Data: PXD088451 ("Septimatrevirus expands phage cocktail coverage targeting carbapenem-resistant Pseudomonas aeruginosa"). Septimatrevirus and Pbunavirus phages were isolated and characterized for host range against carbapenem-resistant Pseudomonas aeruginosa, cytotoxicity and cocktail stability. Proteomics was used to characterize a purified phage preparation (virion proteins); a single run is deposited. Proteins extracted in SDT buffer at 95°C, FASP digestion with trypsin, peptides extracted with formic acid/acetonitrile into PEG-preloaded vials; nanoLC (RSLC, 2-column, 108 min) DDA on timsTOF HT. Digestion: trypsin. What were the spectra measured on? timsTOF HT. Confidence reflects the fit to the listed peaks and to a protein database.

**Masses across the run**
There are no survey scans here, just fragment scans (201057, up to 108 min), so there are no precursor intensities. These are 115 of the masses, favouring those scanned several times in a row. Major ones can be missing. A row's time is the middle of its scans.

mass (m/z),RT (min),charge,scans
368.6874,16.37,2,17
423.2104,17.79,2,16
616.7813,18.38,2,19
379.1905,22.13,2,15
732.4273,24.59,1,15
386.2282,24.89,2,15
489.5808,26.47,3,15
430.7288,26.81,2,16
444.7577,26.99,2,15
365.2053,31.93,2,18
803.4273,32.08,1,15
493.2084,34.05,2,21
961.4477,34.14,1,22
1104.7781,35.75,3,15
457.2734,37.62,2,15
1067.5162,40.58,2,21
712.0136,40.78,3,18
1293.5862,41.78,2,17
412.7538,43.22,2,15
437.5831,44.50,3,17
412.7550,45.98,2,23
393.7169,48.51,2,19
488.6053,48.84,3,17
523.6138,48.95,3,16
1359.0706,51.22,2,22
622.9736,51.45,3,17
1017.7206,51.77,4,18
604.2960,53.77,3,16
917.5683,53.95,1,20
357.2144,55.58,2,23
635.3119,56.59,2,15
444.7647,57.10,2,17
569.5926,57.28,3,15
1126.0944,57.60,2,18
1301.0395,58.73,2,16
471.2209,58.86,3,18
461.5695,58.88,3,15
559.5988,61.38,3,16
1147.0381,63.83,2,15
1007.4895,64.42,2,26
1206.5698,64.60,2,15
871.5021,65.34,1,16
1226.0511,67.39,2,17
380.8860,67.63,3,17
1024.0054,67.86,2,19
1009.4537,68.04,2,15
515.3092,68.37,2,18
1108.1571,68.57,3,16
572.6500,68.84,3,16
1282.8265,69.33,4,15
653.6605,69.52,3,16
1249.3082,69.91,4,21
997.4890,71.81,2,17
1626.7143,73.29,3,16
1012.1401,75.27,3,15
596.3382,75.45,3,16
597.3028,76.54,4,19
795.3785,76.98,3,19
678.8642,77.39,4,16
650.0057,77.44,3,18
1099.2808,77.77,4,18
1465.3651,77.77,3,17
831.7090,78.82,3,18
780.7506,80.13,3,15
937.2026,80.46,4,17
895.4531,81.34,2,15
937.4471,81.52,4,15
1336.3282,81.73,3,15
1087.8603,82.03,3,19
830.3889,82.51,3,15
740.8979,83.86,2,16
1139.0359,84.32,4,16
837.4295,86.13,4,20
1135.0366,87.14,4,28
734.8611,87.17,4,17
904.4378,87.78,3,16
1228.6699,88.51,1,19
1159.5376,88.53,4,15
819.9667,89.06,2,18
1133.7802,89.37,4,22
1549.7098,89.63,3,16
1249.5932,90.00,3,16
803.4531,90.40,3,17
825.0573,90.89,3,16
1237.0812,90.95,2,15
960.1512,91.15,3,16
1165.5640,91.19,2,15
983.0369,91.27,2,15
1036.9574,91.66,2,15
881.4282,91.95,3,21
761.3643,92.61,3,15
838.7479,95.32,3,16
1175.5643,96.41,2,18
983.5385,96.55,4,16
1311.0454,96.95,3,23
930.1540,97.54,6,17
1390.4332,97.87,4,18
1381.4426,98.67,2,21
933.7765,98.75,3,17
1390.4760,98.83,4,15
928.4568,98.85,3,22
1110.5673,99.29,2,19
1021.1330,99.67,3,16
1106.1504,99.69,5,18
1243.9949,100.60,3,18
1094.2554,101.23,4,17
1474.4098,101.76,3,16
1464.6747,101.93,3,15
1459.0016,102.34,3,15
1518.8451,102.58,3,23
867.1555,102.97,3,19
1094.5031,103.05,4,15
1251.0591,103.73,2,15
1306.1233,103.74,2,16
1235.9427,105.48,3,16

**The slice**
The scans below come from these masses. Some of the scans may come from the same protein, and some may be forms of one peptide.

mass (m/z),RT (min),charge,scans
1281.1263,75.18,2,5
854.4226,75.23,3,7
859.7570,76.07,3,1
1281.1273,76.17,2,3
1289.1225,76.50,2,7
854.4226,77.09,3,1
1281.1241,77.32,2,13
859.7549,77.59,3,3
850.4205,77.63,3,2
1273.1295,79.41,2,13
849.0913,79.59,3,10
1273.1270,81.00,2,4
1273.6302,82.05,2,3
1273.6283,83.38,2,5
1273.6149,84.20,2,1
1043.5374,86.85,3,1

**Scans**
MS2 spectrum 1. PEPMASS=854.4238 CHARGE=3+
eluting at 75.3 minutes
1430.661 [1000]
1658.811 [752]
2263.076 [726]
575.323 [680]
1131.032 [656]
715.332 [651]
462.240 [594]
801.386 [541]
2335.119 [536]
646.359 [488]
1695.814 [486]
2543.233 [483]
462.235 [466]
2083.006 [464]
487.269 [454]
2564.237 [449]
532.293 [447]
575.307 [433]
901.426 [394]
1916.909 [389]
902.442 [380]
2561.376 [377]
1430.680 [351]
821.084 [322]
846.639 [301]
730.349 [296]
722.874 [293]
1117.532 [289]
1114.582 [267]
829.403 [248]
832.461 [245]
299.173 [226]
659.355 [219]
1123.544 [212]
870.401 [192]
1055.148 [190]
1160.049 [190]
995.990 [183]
Potential peptides:
  NLAYIANSGPLW(ox)QNTTADQPGWK (likely, 70%)
  none of these (unlikely, 30%)
From: Tail fiber protein (A0AB39AI84, Pseudomonas phage Baskent_P2_ICU), if the peptide is right
Ions assigned:
487.269: y4
730.349: y6
801.386: y7
902.442: y8
1117.532: y10
829.403: y14²⁺
901.426: y16²⁺
2263.076: y20
299.173: b3
462.235: b4
575.323: b5
646.359: b6
1114.582: b11
1430.661: y12-NH3
715.332: y12-H2O²⁺
2083.006: y19-NH3
1123.544: y20-NH3²⁺

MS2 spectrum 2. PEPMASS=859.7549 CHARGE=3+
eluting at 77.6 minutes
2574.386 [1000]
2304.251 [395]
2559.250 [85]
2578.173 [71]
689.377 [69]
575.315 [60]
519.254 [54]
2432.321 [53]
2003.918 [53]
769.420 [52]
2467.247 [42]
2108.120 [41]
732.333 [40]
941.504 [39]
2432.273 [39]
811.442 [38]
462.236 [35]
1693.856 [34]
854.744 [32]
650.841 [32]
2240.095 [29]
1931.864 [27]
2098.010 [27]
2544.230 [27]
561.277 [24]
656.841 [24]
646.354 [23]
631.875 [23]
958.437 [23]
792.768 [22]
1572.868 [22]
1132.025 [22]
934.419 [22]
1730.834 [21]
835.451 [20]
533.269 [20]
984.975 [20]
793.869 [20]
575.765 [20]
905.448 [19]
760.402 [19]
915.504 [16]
Potential peptides:
  NLAYIANSGPLWQNTTADQPGW(diox)K (unlikely, 25%)
  none of these (likely, 75%)
From: Tail fiber protein (A0AB39AI84, Pseudomonas phage Baskent_P2_ICU), if the peptide is right
Ions assigned:
519.254: y4
934.419: y8
732.333: y12²⁺
1730.834: y15
1931.864: y17
462.236: b4
575.315: b5
646.354: b6
760.402: b7
2098.010: y19-H2O

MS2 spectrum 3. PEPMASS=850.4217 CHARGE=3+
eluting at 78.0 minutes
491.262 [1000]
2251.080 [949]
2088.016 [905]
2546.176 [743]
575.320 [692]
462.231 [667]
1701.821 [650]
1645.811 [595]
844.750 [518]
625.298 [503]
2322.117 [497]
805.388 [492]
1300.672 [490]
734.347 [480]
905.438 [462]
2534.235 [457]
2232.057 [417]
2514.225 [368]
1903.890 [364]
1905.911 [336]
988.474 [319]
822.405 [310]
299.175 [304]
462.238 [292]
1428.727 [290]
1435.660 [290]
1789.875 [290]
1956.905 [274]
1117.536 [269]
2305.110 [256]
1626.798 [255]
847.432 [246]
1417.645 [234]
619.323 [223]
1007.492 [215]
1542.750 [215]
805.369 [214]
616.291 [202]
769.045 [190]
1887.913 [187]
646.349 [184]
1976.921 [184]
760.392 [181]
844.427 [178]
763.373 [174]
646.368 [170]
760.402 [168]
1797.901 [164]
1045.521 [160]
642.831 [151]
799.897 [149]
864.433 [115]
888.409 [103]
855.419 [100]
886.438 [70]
Potential peptides:
  NLAYIANSGPLWQNTTADQPGW(kyn)K (probable, 85%)
  none of these (unlikely, 15%)
From: Tail fiber protein (A0AB39AI84, Pseudomonas phage Baskent_P2_ICU)
Ions assigned:
491.262: y4
619.323: y5
734.347: y6
805.388: y7
1007.492: y9
625.298: y11²⁺
1435.660: y12
1645.811: y14
1789.875: y16
1903.890: y17
2088.016: y19
2251.080: y20
2322.117: y21
299.175: b3
462.231: b4
575.320: b5
646.349: b6
760.402: b7
847.432: b8
1300.672: b12
1428.727: b13
1542.750: b14
888.409: y8-H2O
616.291: y11-H2O²⁺
1417.645: y12-H2O
1956.905: y18-H2O
1117.536: y20-NH3²⁺
2305.110: y21-NH3
886.438: b9-H2O
1626.798: b15-NH3
1797.901: b17-H2O
844.427: prec-H2O³⁺
844.750: prec-NH3³⁺
462.238: internal-YIAN

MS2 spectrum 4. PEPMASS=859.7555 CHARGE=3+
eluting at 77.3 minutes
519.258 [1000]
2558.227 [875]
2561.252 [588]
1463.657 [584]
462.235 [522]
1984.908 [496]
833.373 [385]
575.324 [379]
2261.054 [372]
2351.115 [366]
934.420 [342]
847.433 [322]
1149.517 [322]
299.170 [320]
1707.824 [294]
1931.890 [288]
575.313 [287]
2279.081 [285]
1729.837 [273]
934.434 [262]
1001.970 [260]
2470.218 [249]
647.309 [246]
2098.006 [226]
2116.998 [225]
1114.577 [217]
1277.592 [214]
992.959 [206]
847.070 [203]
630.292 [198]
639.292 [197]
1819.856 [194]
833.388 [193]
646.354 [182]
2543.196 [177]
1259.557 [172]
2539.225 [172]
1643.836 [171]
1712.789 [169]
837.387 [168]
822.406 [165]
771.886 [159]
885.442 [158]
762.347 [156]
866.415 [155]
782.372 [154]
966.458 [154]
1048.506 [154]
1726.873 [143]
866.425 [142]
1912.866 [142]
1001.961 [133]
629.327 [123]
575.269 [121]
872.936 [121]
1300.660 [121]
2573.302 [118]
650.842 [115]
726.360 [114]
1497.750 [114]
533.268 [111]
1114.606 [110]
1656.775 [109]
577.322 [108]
Compared with scan 3, this peptide measures about 28.00 Da heavier. The peaks in common include that scan's b3, b4, b5, b6, b8 and b12. Moved by the same mass, divided by the ion's charge: scan 3's y4 to 519.258, y5 to 647.309, y6 to 762.347, y7 to 833.373, y11²⁺ to 639.292.
Potential peptides:
  NLAYIANSGPLWQNTTADQPGW(diox)K (probable, 85%)
  none of these (unlikely, 15%)
From: Tail fiber protein (A0AB39AI84, Pseudomonas phage Baskent_P2_ICU)
Ions assigned:
519.258: y4
647.309: y5
762.347: y6
833.373: y7
934.420: y8
1149.517: y10
575.269: y10²⁺
1277.592: y11
639.292: y11²⁺
1463.657: y12
837.387: y14²⁺
1931.890: y17
966.458: y17²⁺
1001.970: y18²⁺
2279.081: y20
299.170: b3
462.235: b4
575.324: b5
646.354: b6
847.433: b8
1114.577: b11
1300.660: b12
1643.836: b15
630.292: y5-NH3
1259.557: y11-H2O
1656.775: y14-NH3
1712.789: y15-H2O
1984.908: y18-H2O
992.959: y18-H2O²⁺
2098.006: y19-H2O
2261.054: y20-H2O
629.327: b6-NH3
1726.873: b16-H2O

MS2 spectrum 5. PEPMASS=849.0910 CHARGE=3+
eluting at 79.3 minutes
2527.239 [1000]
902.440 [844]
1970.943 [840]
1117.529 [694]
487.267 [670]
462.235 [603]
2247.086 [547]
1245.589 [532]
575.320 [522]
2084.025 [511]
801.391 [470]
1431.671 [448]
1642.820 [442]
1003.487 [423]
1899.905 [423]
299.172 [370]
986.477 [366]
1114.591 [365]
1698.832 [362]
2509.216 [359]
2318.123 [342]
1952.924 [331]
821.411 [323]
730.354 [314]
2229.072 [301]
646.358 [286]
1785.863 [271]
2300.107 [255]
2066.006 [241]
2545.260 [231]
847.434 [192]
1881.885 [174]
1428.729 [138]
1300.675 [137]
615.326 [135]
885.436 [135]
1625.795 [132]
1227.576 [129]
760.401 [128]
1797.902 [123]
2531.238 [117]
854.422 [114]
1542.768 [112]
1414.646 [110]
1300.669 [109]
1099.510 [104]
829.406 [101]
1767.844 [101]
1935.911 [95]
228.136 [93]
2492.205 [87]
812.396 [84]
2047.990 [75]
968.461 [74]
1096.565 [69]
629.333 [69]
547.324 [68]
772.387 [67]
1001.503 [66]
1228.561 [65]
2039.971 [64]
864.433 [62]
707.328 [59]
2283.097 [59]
Compared with scan 3, this peptide measures about 3.99 Da lighter. Shared peaks include scan 3's b4, b5, b6, b7, b8, b12, b13 and b14. Moved by the same mass: that scan's y4 to 487.267, y5 to 615.326, y6 to 730.354, y7 to 801.391, y9 to 1003.487.
Potential peptides:
  NLAYIANSGPLWQNTTADQPGWK (confident, 99%)
From: Tail fiber protein (A0AB39AI84, Pseudomonas phage Baskent_P2_ICU)
Ions assigned:
487.267: y4
615.326: y5
730.354: y6
801.391: y7
902.440: y8
1003.487: y9
1117.529: y10
1245.589: y11
1431.671: y12
821.411: y14²⁺
1698.832: y15
1785.863: y16
1899.905: y17
1970.943: y18
2084.025: y19
2247.086: y20
2318.123: y21
228.136: b2
299.172: b3
462.235: b4
575.320: b5
646.358: b6
760.401: b7
847.434: b8
1001.503: b10
1114.591: b11
1300.669: b12
1428.729: b13
1542.768: b14
1099.510: y10-H2O
1227.576: y11-H2O
1228.561: y11-NH3
1414.646: y12-NH3
707.328: y12-H2O²⁺
812.396: y14-H2O²⁺
1767.844: y16-H2O
1881.885: y17-H2O
1952.924: y18-H2O
2066.006: y19-H2O
2229.072: y20-H2O
2300.107: y21-H2O
629.333: b6-NH3
1797.902: b17-H2O
547.324: a5
2545.260: prec

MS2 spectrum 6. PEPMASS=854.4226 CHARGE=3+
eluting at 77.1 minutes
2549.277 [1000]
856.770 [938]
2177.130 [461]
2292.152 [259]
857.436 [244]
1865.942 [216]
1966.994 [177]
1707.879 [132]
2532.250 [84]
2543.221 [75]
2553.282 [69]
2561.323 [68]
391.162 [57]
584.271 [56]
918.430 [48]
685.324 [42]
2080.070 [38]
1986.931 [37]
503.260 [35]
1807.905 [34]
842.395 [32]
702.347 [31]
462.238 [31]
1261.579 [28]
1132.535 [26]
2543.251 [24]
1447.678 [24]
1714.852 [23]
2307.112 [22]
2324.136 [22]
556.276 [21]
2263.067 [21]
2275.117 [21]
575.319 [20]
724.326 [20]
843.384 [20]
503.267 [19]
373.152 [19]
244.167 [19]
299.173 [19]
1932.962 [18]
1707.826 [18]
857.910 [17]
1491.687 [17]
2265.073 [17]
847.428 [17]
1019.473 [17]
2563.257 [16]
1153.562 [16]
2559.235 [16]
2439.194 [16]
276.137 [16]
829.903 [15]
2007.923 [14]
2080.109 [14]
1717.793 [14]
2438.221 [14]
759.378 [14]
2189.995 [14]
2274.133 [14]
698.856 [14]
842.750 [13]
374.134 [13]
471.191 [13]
Potential peptides:
  NLAYIANSGPLWQNTTADQP(ox)GWK (unlikely, 20%)
  NLAYIANSGPLWQNTTADQPGW(ox)K (unlikely, 5%)
  none of these (likely, 75%)
Localization is not certain.
From: Tail fiber protein (A0AB39AI84, Pseudomonas phage Baskent_P2_ICU), if the peptide is right
Ions assigned, assuming the first:
503.260: y4
918.430: y8
1019.473: y9
1261.579: y11
1447.678: y12
724.326: y12²⁺
857.910: y15²⁺
1986.931: y18
2263.067: y20
299.173: b3
462.238: b4
575.319: b5
847.428: b8

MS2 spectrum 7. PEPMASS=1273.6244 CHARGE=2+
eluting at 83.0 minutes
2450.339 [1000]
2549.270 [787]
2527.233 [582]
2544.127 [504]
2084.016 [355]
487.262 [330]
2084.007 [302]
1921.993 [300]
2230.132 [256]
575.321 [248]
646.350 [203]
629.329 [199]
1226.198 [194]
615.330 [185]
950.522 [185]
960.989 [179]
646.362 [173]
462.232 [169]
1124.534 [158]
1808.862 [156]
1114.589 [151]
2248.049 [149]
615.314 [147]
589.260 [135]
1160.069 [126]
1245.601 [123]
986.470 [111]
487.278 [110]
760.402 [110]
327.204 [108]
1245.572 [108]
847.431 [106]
Potential peptides:
  NLAYIANSGPLWQNTTADQPGWK via the M+1 peak (possible, 50%)
  NLAYIANSGPLWQN(deam)TTADQPGWK (unlikely, 30%)
  NLAYIANSGPLWQ(deam)NTTADQPGWK (unlikely, 5%)
  none of these (unlikely, 15%)
From: Tail fiber protein (A0AB39AI84, Pseudomonas phage Baskent_P2_ICU)
Ions assigned, assuming the first:
487.262: y4
615.330: y5
1245.572: y11
2084.016: y19
462.232: b4
575.321: b5
646.350: b6
760.402: b7
847.431: b8
1114.589: b11
986.470: y9-NH3
629.329: b6-NH3

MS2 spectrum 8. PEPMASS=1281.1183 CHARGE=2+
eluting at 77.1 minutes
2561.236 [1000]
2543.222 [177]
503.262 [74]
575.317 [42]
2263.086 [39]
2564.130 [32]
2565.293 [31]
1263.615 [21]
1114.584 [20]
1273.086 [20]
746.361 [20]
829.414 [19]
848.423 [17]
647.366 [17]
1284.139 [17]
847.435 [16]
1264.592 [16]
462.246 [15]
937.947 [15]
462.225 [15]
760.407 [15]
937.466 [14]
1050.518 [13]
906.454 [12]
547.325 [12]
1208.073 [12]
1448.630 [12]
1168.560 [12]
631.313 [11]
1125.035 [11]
Potential peptides:
  NLAYIANSGPLWQNTTADQP(ox)GWK (unlikely, 30%)
  NLAYIANSGPLWQNTTADQPGW(ox)K (unlikely, 10%)
  none of these (possible, 60%)
Localization is not certain.
From: Tail fiber protein (A0AB39AI84, Pseudomonas phage Baskent_P2_ICU), if the peptide is right
Ions assigned, assuming the first:
503.262: y4
631.313: y5
746.361: y6
829.414: y14²⁺
1050.518: y19²⁺
2263.086: y20
575.317: b5
760.407: b7
847.435: b8
1114.584: b11
547.325: a5

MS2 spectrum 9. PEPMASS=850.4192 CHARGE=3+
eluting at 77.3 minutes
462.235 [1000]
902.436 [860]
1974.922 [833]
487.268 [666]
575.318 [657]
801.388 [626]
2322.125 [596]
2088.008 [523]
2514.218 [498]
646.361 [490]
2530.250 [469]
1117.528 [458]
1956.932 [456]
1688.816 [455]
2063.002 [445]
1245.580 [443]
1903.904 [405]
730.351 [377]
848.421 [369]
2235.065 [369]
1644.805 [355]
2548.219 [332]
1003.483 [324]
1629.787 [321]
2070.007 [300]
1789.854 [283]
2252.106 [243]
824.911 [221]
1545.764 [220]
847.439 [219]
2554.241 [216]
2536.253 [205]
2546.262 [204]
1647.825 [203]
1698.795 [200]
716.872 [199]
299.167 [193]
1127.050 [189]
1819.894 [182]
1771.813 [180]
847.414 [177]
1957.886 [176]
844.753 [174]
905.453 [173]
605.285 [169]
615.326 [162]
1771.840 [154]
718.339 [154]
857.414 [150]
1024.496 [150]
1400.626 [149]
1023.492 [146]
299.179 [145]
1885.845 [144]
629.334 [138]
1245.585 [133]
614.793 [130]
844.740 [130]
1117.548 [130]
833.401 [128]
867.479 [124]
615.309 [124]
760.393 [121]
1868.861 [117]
Same precursor as scan 3. A modification may sit on another residue here, which would move the fragments between the two sites. Recurring here: that scan's b5, b6, b7, b8, y16, y17, y19 and y21.
Potential peptides:
  NLAYIANSGPLW(kyn)QNTTADQPGWK (probable, 90%)
From: Tail fiber protein (A0AB39AI84, Pseudomonas phage Baskent_P2_ICU)
Ions assigned:
487.268: y4
615.326: y5
730.351: y6
801.388: y7
902.436: y8
1003.483: y9
1117.528: y10
1245.585: y11
718.339: y12²⁺
1789.854: y16
1903.904: y17
1974.922: y18
2088.008: y19
2322.125: y21
299.167: b3
462.235: b4
575.318: b5
646.361: b6
760.393: b7
847.439: b8
1647.825: b15
1819.894: b17
2063.002: b19
614.793: y11-NH3²⁺
1771.840: y16-H2O
1956.932: y18-H2O
1957.886: y18-NH3
2070.007: y19-H2O
629.334: b6-NH3
1629.787: b15-H2O
844.740: prec-NH3³⁺

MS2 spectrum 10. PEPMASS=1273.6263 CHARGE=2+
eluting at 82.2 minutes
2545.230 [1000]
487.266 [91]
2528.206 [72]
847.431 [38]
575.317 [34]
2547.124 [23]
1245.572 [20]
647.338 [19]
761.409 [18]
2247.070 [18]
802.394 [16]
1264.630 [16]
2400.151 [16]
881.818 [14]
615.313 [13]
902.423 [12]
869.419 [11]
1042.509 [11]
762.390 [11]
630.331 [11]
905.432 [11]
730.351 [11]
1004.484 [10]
Compared with scan 5, this peptide measures about 0.99 Da heavier. Shared peaks include scan 5's y4, y5, y6, y8, y11 and y20. Shifted by that mass: that scan's b6 to 647.338.
Potential peptides:
  N(deam)LAYIANSGPLWQNTTADQPGWK (possible, 55%)
  NLAYIANSGPLWQNTTADQPGWK via the M+1 peak (unlikely, 25%)
  none of these (unlikely, 20%)
The extra dalton could be deamidation or an isotope peak.
From: Tail fiber protein (A0AB39AI84, Pseudomonas phage Baskent_P2_ICU)
Ions assigned, assuming the first:
487.266: y4
615.313: y5
730.351: y6
902.423: y8
1245.572: y11
1042.509: y19²⁺
2247.070: y20
647.338: b6
905.432: b9
2400.151: b22
1264.630: prec-H2O²⁺

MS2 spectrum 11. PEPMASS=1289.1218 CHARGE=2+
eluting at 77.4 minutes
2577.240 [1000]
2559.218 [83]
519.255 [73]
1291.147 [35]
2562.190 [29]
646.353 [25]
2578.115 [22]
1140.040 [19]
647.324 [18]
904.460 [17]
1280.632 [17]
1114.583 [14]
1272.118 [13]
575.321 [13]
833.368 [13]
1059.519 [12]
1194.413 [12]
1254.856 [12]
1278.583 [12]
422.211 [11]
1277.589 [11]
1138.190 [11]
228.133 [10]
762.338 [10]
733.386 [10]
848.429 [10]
Same neutral mass as scan 4, in a different charge state and at about the same time. The peaks in common include that scan's b5, b6, b11, y4, y5, y6, y7 and y11.
Potential peptides:
  NLAYIANSGPLWQNTTADQPGW(diox)K (probable, 85%)
  none of these (unlikely, 15%)
From: Tail fiber protein (A0AB39AI84, Pseudomonas phage Baskent_P2_ICU)
Ions assigned:
422.211: y3
519.255: y4
647.324: y5
762.338: y6
833.368: y7
1277.589: y11
1140.040: y20²⁺
228.133: b2
575.321: b5
646.353: b6
904.460: b9
1114.583: b11
1280.632: prec-NH3²⁺
2577.240: prec
1278.583: y11 13C

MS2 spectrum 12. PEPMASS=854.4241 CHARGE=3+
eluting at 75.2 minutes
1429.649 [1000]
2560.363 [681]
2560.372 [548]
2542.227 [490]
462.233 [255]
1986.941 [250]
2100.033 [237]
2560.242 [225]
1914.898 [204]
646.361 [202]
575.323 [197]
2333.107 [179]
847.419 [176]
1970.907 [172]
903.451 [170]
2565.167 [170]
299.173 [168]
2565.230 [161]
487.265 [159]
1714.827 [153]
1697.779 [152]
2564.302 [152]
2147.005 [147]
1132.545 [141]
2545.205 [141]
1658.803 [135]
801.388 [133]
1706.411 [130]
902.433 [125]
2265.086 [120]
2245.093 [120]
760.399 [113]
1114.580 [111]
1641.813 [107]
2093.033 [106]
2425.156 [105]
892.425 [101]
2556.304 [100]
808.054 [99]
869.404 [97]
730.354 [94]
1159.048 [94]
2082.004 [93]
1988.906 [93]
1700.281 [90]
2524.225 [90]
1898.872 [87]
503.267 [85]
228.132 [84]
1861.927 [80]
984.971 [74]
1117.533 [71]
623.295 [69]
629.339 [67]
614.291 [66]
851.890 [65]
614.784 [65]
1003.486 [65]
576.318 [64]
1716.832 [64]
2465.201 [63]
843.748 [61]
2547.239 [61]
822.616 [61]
Against scan 5, the neutral mass is about 16.00 Da heavier. Shared peaks include that scan's b8, b11, y4, y6, y7, y8, y9 and y10. Shifted by that mass: that scan's y15 to 1714.827, y18 to 1986.941, y19 to 2100.033.
Potential peptides:
  NLAYIANSGPLW(ox)QNTTADQPGWK (likely, 70%)
  none of these (unlikely, 30%)
From: Tail fiber protein (A0AB39AI84, Pseudomonas phage Baskent_P2_ICU), if the peptide is right
Ions assigned:
487.265: y4
730.354: y6
801.388: y7
902.433: y8
1003.486: y9
1117.533: y10
623.295: y11²⁺
1714.827: y15
1986.941: y18
2100.033: y19
228.132: b2
299.173: b3
462.233: b4
575.323: b5
646.361: b6
760.399: b7
847.419: b8
1114.580: b11
614.291: y11-H2O²⁺
614.784: y11-NH3²⁺
1429.649: y12-H2O
1697.779: y15-NH3
892.425: y16-H2O²⁺
1898.872: y17-NH3
984.971: y18-H2O²⁺
2082.004: y19-H2O
2245.093: y20-H2O
1159.048: y21-NH3²⁺
629.339: b6-NH3
1641.813: b15-H2O

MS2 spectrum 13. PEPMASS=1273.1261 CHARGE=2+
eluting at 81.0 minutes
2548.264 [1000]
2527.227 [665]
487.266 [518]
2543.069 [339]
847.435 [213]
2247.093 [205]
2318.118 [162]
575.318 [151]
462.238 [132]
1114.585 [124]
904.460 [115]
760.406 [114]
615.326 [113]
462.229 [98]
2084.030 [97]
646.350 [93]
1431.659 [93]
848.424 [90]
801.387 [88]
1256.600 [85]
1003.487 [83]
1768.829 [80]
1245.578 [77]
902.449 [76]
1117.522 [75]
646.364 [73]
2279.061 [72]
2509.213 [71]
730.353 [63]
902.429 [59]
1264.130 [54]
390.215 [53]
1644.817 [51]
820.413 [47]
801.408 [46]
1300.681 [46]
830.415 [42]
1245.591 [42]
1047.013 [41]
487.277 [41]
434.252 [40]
The same neutral mass as scan 5, in a different charge state, but 2 min later. Recurring here: that scan's y8, y9, y10, y11, y12, y19, y20 and y21.
Potential peptides:
  NLAYIANSGPLWQNTTADQPGWK (confident, 99%)
From: Tail fiber protein (A0AB39AI84, Pseudomonas phage Baskent_P2_ICU)
Ions assigned:
390.215: y3
487.266: y4
615.326: y5
730.353: y6
801.387: y7
902.429: y8
1003.487: y9
1117.522: y10
1245.591: y11
1431.659: y12
2084.030: y19
2247.093: y20
2318.118: y21
462.238: b4
575.318: b5
646.350: b6
760.406: b7
847.435: b8
904.460: b9
1114.585: b11
1300.681: b12
1768.829: y16-NH3
830.415: b8-NH3
1264.130: prec-H2O²⁺

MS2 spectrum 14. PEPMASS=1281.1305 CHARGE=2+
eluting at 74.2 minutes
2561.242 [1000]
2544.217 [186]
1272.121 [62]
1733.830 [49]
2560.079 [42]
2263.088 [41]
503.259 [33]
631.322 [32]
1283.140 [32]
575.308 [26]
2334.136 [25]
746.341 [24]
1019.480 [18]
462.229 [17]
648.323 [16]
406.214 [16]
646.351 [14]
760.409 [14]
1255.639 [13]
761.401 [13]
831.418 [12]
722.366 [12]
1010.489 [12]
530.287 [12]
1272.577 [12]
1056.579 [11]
Potential peptides:
  NLAYIANSGPLWQNTTADQPGW(ox)K (possible, 45%)
  NLAYIANSGPLWQNTTADQP(ox)GWK (unlikely, 30%)
  none of these (unlikely, 25%)
Localization is not certain.
From: Tail fiber protein (A0AB39AI84, Pseudomonas phage Baskent_P2_ICU), if the peptide is right
Ions assigned, assuming the first:
406.214: y3
503.259: y4
631.322: y5
746.341: y6
1019.480: y9
2263.088: y20
2334.136: y21
462.229: b4
575.308: b5
646.351: b6
760.409: b7
1272.121: prec-H2O²⁺
2561.242: prec

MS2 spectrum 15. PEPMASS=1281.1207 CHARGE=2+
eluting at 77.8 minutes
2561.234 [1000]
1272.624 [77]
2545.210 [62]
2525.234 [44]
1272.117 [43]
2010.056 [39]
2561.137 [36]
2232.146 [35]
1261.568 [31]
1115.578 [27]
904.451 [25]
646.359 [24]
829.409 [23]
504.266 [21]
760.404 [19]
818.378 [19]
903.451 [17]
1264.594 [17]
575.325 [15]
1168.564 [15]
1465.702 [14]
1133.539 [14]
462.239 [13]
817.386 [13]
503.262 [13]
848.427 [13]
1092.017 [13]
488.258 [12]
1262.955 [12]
Potential peptides:
  NLAYIANSGPLWQNTTADQP(ox)GWK (unlikely, 30%)
  NLAYIANSGPLWQNTTADQPGW(ox)K (unlikely, 10%)
  none of these (possible, 60%)
Localization is not certain.
From: Tail fiber protein (A0AB39AI84, Pseudomonas phage Baskent_P2_ICU), if the peptide is right
Ions assigned, assuming the first:
503.262: y4
817.386: y7
1133.539: y10
1261.568: y11
829.409: y14²⁺
462.239: b4
575.325: b5
646.359: b6
760.404: b7
904.451: b9
1272.117: prec-H2O²⁺
1272.624: prec-NH3²⁺

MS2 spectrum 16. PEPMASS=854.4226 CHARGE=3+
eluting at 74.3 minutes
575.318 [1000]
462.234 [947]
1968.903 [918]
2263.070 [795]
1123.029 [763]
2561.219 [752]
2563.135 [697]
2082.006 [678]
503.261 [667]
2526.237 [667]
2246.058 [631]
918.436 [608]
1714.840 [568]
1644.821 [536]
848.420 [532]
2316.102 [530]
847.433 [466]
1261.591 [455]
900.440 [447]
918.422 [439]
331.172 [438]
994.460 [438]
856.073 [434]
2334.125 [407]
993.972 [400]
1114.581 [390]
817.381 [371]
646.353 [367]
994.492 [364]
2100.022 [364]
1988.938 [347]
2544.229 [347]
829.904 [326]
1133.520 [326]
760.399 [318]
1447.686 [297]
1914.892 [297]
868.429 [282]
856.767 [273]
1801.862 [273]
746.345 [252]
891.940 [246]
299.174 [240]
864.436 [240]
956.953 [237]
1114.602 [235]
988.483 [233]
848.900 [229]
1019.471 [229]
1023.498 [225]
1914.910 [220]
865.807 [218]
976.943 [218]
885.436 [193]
Against scan 5, this peptide measures about 15.99 Da heavier. Recurring here: scan 5's b3, b4, b5, b6, b7, b8 and b11. Moved by the same mass: that scan's y4 to 503.261, y6 to 746.345, y7 to 817.381, y8 to 918.436, y9 to 1019.471.
Potential peptides:
  NLAYIANSGPLWQNTTADQP(ox)GWK (possible, 55%)
  NLAYIANSGPLWQNTTADQPGW(ox)K (unlikely, 20%)
  none of these (unlikely, 25%)
Localization is not certain.
From: Tail fiber protein (A0AB39AI84, Pseudomonas phage Baskent_P2_ICU), if the peptide is right
Ions assigned, assuming the first:
503.261: y4
746.345: y6
817.381: y7
918.436: y8
1019.471: y9
1133.520: y10
1261.591: y11
1447.686: y12
1714.840: y15
1801.862: y16
993.972: y18²⁺
2100.022: y19
2263.070: y20
2334.125: y21
299.174: b3
462.234: b4
575.318: b5
646.353: b6
760.399: b7
847.433: b8
1114.581: b11
848.900: y15-H2O²⁺
1968.903: y18-H2O
2082.006: y19-H2O
2246.058: y20-NH3
1123.029: y20-H2O²⁺
2316.102: y21-H2O
848.420: prec-H2O³⁺

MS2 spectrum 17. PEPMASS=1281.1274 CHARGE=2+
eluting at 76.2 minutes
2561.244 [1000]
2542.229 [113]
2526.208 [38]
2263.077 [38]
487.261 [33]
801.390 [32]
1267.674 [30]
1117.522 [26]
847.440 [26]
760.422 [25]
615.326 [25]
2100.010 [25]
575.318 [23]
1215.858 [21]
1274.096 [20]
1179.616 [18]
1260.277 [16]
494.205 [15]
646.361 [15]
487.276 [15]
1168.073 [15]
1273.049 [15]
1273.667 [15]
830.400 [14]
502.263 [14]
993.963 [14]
Potential peptides:
  NLAYIANSGPLW(ox)QNTTADQPGWK (unlikely, 35%)
  NLAYIANSGP(ox)LWQNTTADQPGWK (unlikely, 5%)
  none of these (possible, 60%)
Localization is not certain.
From: Tail fiber protein (A0AB39AI84, Pseudomonas phage Baskent_P2_ICU), if the peptide is right
Ions assigned, assuming the first:
487.261: y4
615.326: y5
801.390: y7
1117.522: y10
993.963: y18²⁺
2100.010: y19
2263.077: y20
575.318: b5
646.361: b6
847.440: b8
830.400: b8-NH3
2561.244: prec

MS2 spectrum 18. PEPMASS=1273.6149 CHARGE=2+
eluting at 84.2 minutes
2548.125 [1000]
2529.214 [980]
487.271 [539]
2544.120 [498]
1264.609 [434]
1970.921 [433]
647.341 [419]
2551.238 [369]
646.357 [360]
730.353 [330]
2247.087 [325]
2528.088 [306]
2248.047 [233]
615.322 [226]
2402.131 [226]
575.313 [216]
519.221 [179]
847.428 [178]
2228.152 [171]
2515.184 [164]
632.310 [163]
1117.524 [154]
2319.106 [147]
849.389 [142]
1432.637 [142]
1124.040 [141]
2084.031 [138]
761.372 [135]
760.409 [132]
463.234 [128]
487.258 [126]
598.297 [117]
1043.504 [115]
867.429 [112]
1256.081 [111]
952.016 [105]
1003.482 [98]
Potential peptides:
  NLAYIANSGPLWQNTTADQPGWK via the M+1 peak (likely, 80%)
  NLAYIANSGPLWQ(deam)NTTADQPGWK (unlikely, 5%)
  none of these (unlikely, 15%)
The extra dalton could be deamidation or an isotope peak.
From: Tail fiber protein (A0AB39AI84, Pseudomonas phage Baskent_P2_ICU)
Ions assigned, assuming the first:
487.271: y4
615.322: y5
730.353: y6
1003.482: y9
1117.524: y10
1970.921: y18
2084.031: y19
2247.087: y20
1124.040: y20²⁺
575.313: b5
646.357: b6
760.409: b7
847.428: b8
598.297: y5-NH3
1264.609: prec-NH3²⁺

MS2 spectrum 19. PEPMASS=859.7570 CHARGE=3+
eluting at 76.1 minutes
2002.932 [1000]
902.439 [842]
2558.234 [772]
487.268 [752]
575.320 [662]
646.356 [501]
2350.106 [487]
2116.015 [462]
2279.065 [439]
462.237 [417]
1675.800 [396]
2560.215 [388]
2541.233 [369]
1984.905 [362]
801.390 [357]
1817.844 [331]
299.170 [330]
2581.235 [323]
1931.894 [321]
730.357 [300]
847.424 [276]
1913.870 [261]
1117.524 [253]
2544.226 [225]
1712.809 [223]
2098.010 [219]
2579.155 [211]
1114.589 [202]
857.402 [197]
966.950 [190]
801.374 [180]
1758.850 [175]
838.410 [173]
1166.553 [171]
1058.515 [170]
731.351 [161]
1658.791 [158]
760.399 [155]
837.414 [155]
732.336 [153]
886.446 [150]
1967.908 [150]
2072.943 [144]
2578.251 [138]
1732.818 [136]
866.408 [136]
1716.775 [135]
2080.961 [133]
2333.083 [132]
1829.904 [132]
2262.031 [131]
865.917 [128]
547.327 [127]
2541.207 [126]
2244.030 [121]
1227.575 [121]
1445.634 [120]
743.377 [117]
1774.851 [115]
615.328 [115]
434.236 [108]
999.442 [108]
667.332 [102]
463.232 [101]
The same precursor as scan 4. A modification may sit on another residue here, which would move the fragments between the two sites. Shared peaks include that scan's b3, b4, b5, b6, b8, b11, y17 and y20.
Potential peptides:
  NLAYIANSGPLW(diox)QNTTADQPGWK (probable, 90%)
From: Tail fiber protein (A0AB39AI84, Pseudomonas phage Baskent_P2_ICU)
Ions assigned:
487.268: y4
615.328: y5
730.357: y6
801.390: y7
902.439: y8
1117.524: y10
732.336: y12²⁺
837.414: y14²⁺
865.917: y15²⁺
1817.844: y16
1931.894: y17
2002.932: y18
2116.015: y19
1058.515: y19²⁺
2279.065: y20
2350.106: y21
299.170: b3
462.237: b4
575.320: b5
646.356: b6
760.399: b7
847.424: b8
1114.589: b11
1675.800: b15
1227.575: y11-H2O
1445.634: y12-H2O
1712.809: y15-H2O
857.402: y15-NH3²⁺
1913.870: y17-H2O
1984.905: y18-H2O
2098.010: y19-H2O
2262.031: y20-NH3
2333.083: y21-NH3
1166.553: y21-H2O²⁺
743.377: b7-NH3
886.446: b9-H2O
1658.791: b15-NH3
1758.850: b16-H2O
1829.904: b17-H2O
2072.943: b19-H2O
547.327: a5

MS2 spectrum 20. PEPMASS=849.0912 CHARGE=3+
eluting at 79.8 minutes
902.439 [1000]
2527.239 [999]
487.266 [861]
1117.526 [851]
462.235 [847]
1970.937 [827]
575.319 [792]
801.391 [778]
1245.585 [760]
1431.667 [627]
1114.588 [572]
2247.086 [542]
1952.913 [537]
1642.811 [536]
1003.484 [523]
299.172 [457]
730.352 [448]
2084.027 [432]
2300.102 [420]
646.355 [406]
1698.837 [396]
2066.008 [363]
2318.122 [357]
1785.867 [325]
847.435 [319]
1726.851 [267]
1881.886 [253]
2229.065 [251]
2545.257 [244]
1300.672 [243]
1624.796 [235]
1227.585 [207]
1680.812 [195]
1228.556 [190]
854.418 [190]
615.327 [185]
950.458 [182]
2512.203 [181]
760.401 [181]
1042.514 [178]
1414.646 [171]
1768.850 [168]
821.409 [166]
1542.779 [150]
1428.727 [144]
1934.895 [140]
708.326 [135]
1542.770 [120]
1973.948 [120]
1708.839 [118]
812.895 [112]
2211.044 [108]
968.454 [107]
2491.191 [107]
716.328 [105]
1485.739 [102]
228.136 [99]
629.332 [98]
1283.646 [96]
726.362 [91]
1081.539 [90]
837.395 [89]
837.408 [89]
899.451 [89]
Same precursor as scan 5 and at about the same time. Shared peaks include scan 5's y12, y14²⁺, y15, y16, y18, y19, y20 and y21.
Potential peptides:
  NLAYIANSGPLWQNTTADQPGWK (confident, 99%)
From: Tail fiber protein (A0AB39AI84, Pseudomonas phage Baskent_P2_ICU)
Ions assigned:
487.266: y4
615.327: y5
730.352: y6
801.391: y7
902.439: y8
1003.484: y9
1117.526: y10
1245.585: y11
1431.667: y12
821.409: y14²⁺
1698.837: y15
1785.867: y16
950.458: y17²⁺
1970.937: y18
2084.027: y19
1042.514: y19²⁺
2247.086: y20
2318.122: y21
228.136: b2
299.172: b3
462.235: b4
575.319: b5
646.355: b6
760.401: b7
847.435: b8
1114.588: b11
1300.672: b12
1428.727: b13
1542.770: b14
1227.585: y11-H2O
1228.556: y11-NH3
1414.646: y12-NH3
1624.796: y14-NH3
812.895: y14-NH3²⁺
1680.812: y15-H2O
1768.850: y16-NH3
1881.886: y17-H2O
1952.913: y18-H2O
2066.008: y19-H2O
2229.065: y20-H2O
2300.102: y21-H2O
629.332: b6-NH3
1283.646: b12-NH3
1726.851: b16-H2O
2545.257: prec

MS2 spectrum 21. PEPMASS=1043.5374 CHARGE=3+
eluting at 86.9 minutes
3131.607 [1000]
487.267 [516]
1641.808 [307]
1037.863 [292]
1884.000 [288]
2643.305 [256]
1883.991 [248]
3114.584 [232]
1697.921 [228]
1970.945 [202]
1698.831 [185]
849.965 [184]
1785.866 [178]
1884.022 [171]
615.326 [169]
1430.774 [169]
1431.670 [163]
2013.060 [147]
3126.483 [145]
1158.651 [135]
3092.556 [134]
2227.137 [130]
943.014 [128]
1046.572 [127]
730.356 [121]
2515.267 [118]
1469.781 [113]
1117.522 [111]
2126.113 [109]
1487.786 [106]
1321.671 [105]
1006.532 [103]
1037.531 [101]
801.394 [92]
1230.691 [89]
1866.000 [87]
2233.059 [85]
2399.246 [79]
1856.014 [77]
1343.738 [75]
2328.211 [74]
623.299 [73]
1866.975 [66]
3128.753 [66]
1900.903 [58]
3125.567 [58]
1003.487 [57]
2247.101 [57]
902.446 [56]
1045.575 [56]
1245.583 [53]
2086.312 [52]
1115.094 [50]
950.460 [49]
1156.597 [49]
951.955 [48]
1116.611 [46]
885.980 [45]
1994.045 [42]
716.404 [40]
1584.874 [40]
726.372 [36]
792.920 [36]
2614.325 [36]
Relative to scan 20, the neutral mass is about 583.34 Da heavier. Recurring here: that scan's y10, y11, y12, y15, y16, y17²⁺, y18 and y20. Shifted by that mass: that scan's b4 to 1045.575 (b9 here), b5 to 1158.651 (b10 here), b7 to 1343.738 (b12 here), b8 to 1430.774 (b13 here), b11 to 1697.921 (b16 here).
Potential peptides:
  LDVAK(cam)NLAYIANSGPLWQNTTADQPGWK (possible, 60%)
  LD(cam)VAKNLAYIANSGPLWQNTTADQPGWK (unlikely, 5%)
  none of these (unlikely, 35%)
Localization is not certain.
From: Tail fiber protein (A0AB39AI84, Pseudomonas phage Baskent_P2_ICU), if the peptide is right
Ions assigned, assuming the first:
487.267: y4
615.326: y5
730.356: y6
801.394: y7
902.446: y8
1003.487: y9
1117.522: y10
1245.583: y11
623.299: y11²⁺
1431.670: y12
1641.808: y14
1698.831: y15
1785.866: y16
950.460: y17²⁺
1970.945: y18
2247.101: y20
1045.575: b9
1158.651: b10
1343.738: b12
1430.774: b13
1487.786: b14
792.920: b15²⁺
1697.921: b16
1884.000: b17
1006.532: b18²⁺
2126.113: b19
2227.137: b20
2328.211: b21
2399.246: b22
1321.671: b24²⁺
1469.781: b14-H2O
1866.000: b17-H2O
1866.975: b17-NH3
1994.045: b18-H2O
1856.014: a17
1037.531: prec-H2O³⁺
1037.863: prec-NH3³⁺

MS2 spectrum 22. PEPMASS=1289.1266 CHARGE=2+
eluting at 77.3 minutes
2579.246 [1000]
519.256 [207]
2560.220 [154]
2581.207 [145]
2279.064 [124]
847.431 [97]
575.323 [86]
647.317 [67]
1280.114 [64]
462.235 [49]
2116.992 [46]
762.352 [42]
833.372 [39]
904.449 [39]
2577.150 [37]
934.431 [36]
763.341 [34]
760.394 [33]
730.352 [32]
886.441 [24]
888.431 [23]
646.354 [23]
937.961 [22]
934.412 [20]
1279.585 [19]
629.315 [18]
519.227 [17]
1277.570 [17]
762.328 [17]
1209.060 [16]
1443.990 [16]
Same neutral mass as scan 4, in a different charge state and at about the same time. The peaks in common include scan 4's b8, y4, y5, y6, y7, y8, y11 and y20.
Potential peptides:
  NLAYIANSGPLWQNTTADQPGW(diox)K (probable, 85%)
  none of these (unlikely, 15%)
From: Tail fiber protein (A0AB39AI84, Pseudomonas phage Baskent_P2_ICU)
Ions assigned:
519.256: y4
647.317: y5
762.352: y6
833.372: y7
934.431: y8
1277.570: y11
2279.064: y20
462.235: b4
575.323: b5
646.354: b6
760.394: b7
847.431: b8
904.449: b9
886.441: b9-H2O
1280.114: prec-H2O²⁺

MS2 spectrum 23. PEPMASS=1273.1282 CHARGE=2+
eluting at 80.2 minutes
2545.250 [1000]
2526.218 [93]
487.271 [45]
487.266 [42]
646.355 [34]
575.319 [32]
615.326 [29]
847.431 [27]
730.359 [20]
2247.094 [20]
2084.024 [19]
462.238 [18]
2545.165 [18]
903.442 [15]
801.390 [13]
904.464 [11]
Same precursor as scan 13. Recurring here: scan 13's b8, b9, y4, y5, y6, y7, y19 and y20.
Potential peptides:
  NLAYIANSGPLWQNTTADQPGWK (probable, 90%)
From: Tail fiber protein (A0AB39AI84, Pseudomonas phage Baskent_P2_ICU)
Ions assigned:
487.266: y4
615.326: y5
730.359: y6
801.390: y7
2084.024: y19
2247.094: y20
462.238: b4
575.319: b5
646.355: b6
847.431: b8
904.464: b9
2545.250: prec

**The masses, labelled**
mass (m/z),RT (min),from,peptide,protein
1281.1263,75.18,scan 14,NLAYIANSGPLWQNTTADQPGW(ox)K (only a guess),"Tail fiber protein (A0AB39AI84), if the peptide is right"
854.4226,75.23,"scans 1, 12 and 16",NLAYIANSGPLW(ox)QNTTADQPGWK (uncertain),"Tail fiber protein (A0AB39AI84), if the peptide is right"
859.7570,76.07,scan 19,NLAYIANSGPLW(diox)QNTTADQPGWK,Tail fiber protein (A0AB39AI84)
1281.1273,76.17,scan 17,NLAYIANSGPLW(ox)QNTTADQPGWK (only a guess),"Tail fiber protein (A0AB39AI84), if the peptide is right"
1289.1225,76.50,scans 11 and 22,NLAYIANSGPLWQNTTADQPGW(diox)K,Tail fiber protein (A0AB39AI84)
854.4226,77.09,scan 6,NLAYIANSGPLWQNTTADQP(ox)GWK (only a guess),"Tail fiber protein (A0AB39AI84), if the peptide is right"
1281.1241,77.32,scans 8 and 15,NLAYIANSGPLWQNTTADQP(ox)GWK (only a guess),"Tail fiber protein (A0AB39AI84), if the peptide is right"
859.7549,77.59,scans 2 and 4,NLAYIANSGPLWQNTTADQPGW(diox)K,Tail fiber protein (A0AB39AI84)
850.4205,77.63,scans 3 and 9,NLAYIANSGPLW(kyn)QNTTADQPGWK,Tail fiber protein (A0AB39AI84)
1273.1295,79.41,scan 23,NLAYIANSGPLWQNTTADQPGWK,Tail fiber protein (A0AB39AI84)
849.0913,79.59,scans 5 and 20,NLAYIANSGPLWQNTTADQPGWK,Tail fiber protein (A0AB39AI84)
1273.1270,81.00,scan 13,NLAYIANSGPLWQNTTADQPGWK,Tail fiber protein (A0AB39AI84)
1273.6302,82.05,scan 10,N(deam)LAYIANSGPLWQNTTADQPGWK (uncertain),Tail fiber protein (A0AB39AI84)
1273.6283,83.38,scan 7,NLAYIANSGPLWQNTTADQPGWK via the M+1 peak (modification uncertain),Tail fiber protein (A0AB39AI84)
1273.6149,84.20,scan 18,NLAYIANSGPLWQNTTADQPGWK via the M+1 peak (uncertain),Tail fiber protein (A0AB39AI84)
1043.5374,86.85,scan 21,LDVAK(cam)NLAYIANSGPLWQNTTADQPGWK (uncertain),"Tail fiber protein (A0AB39AI84), if the peptide is right"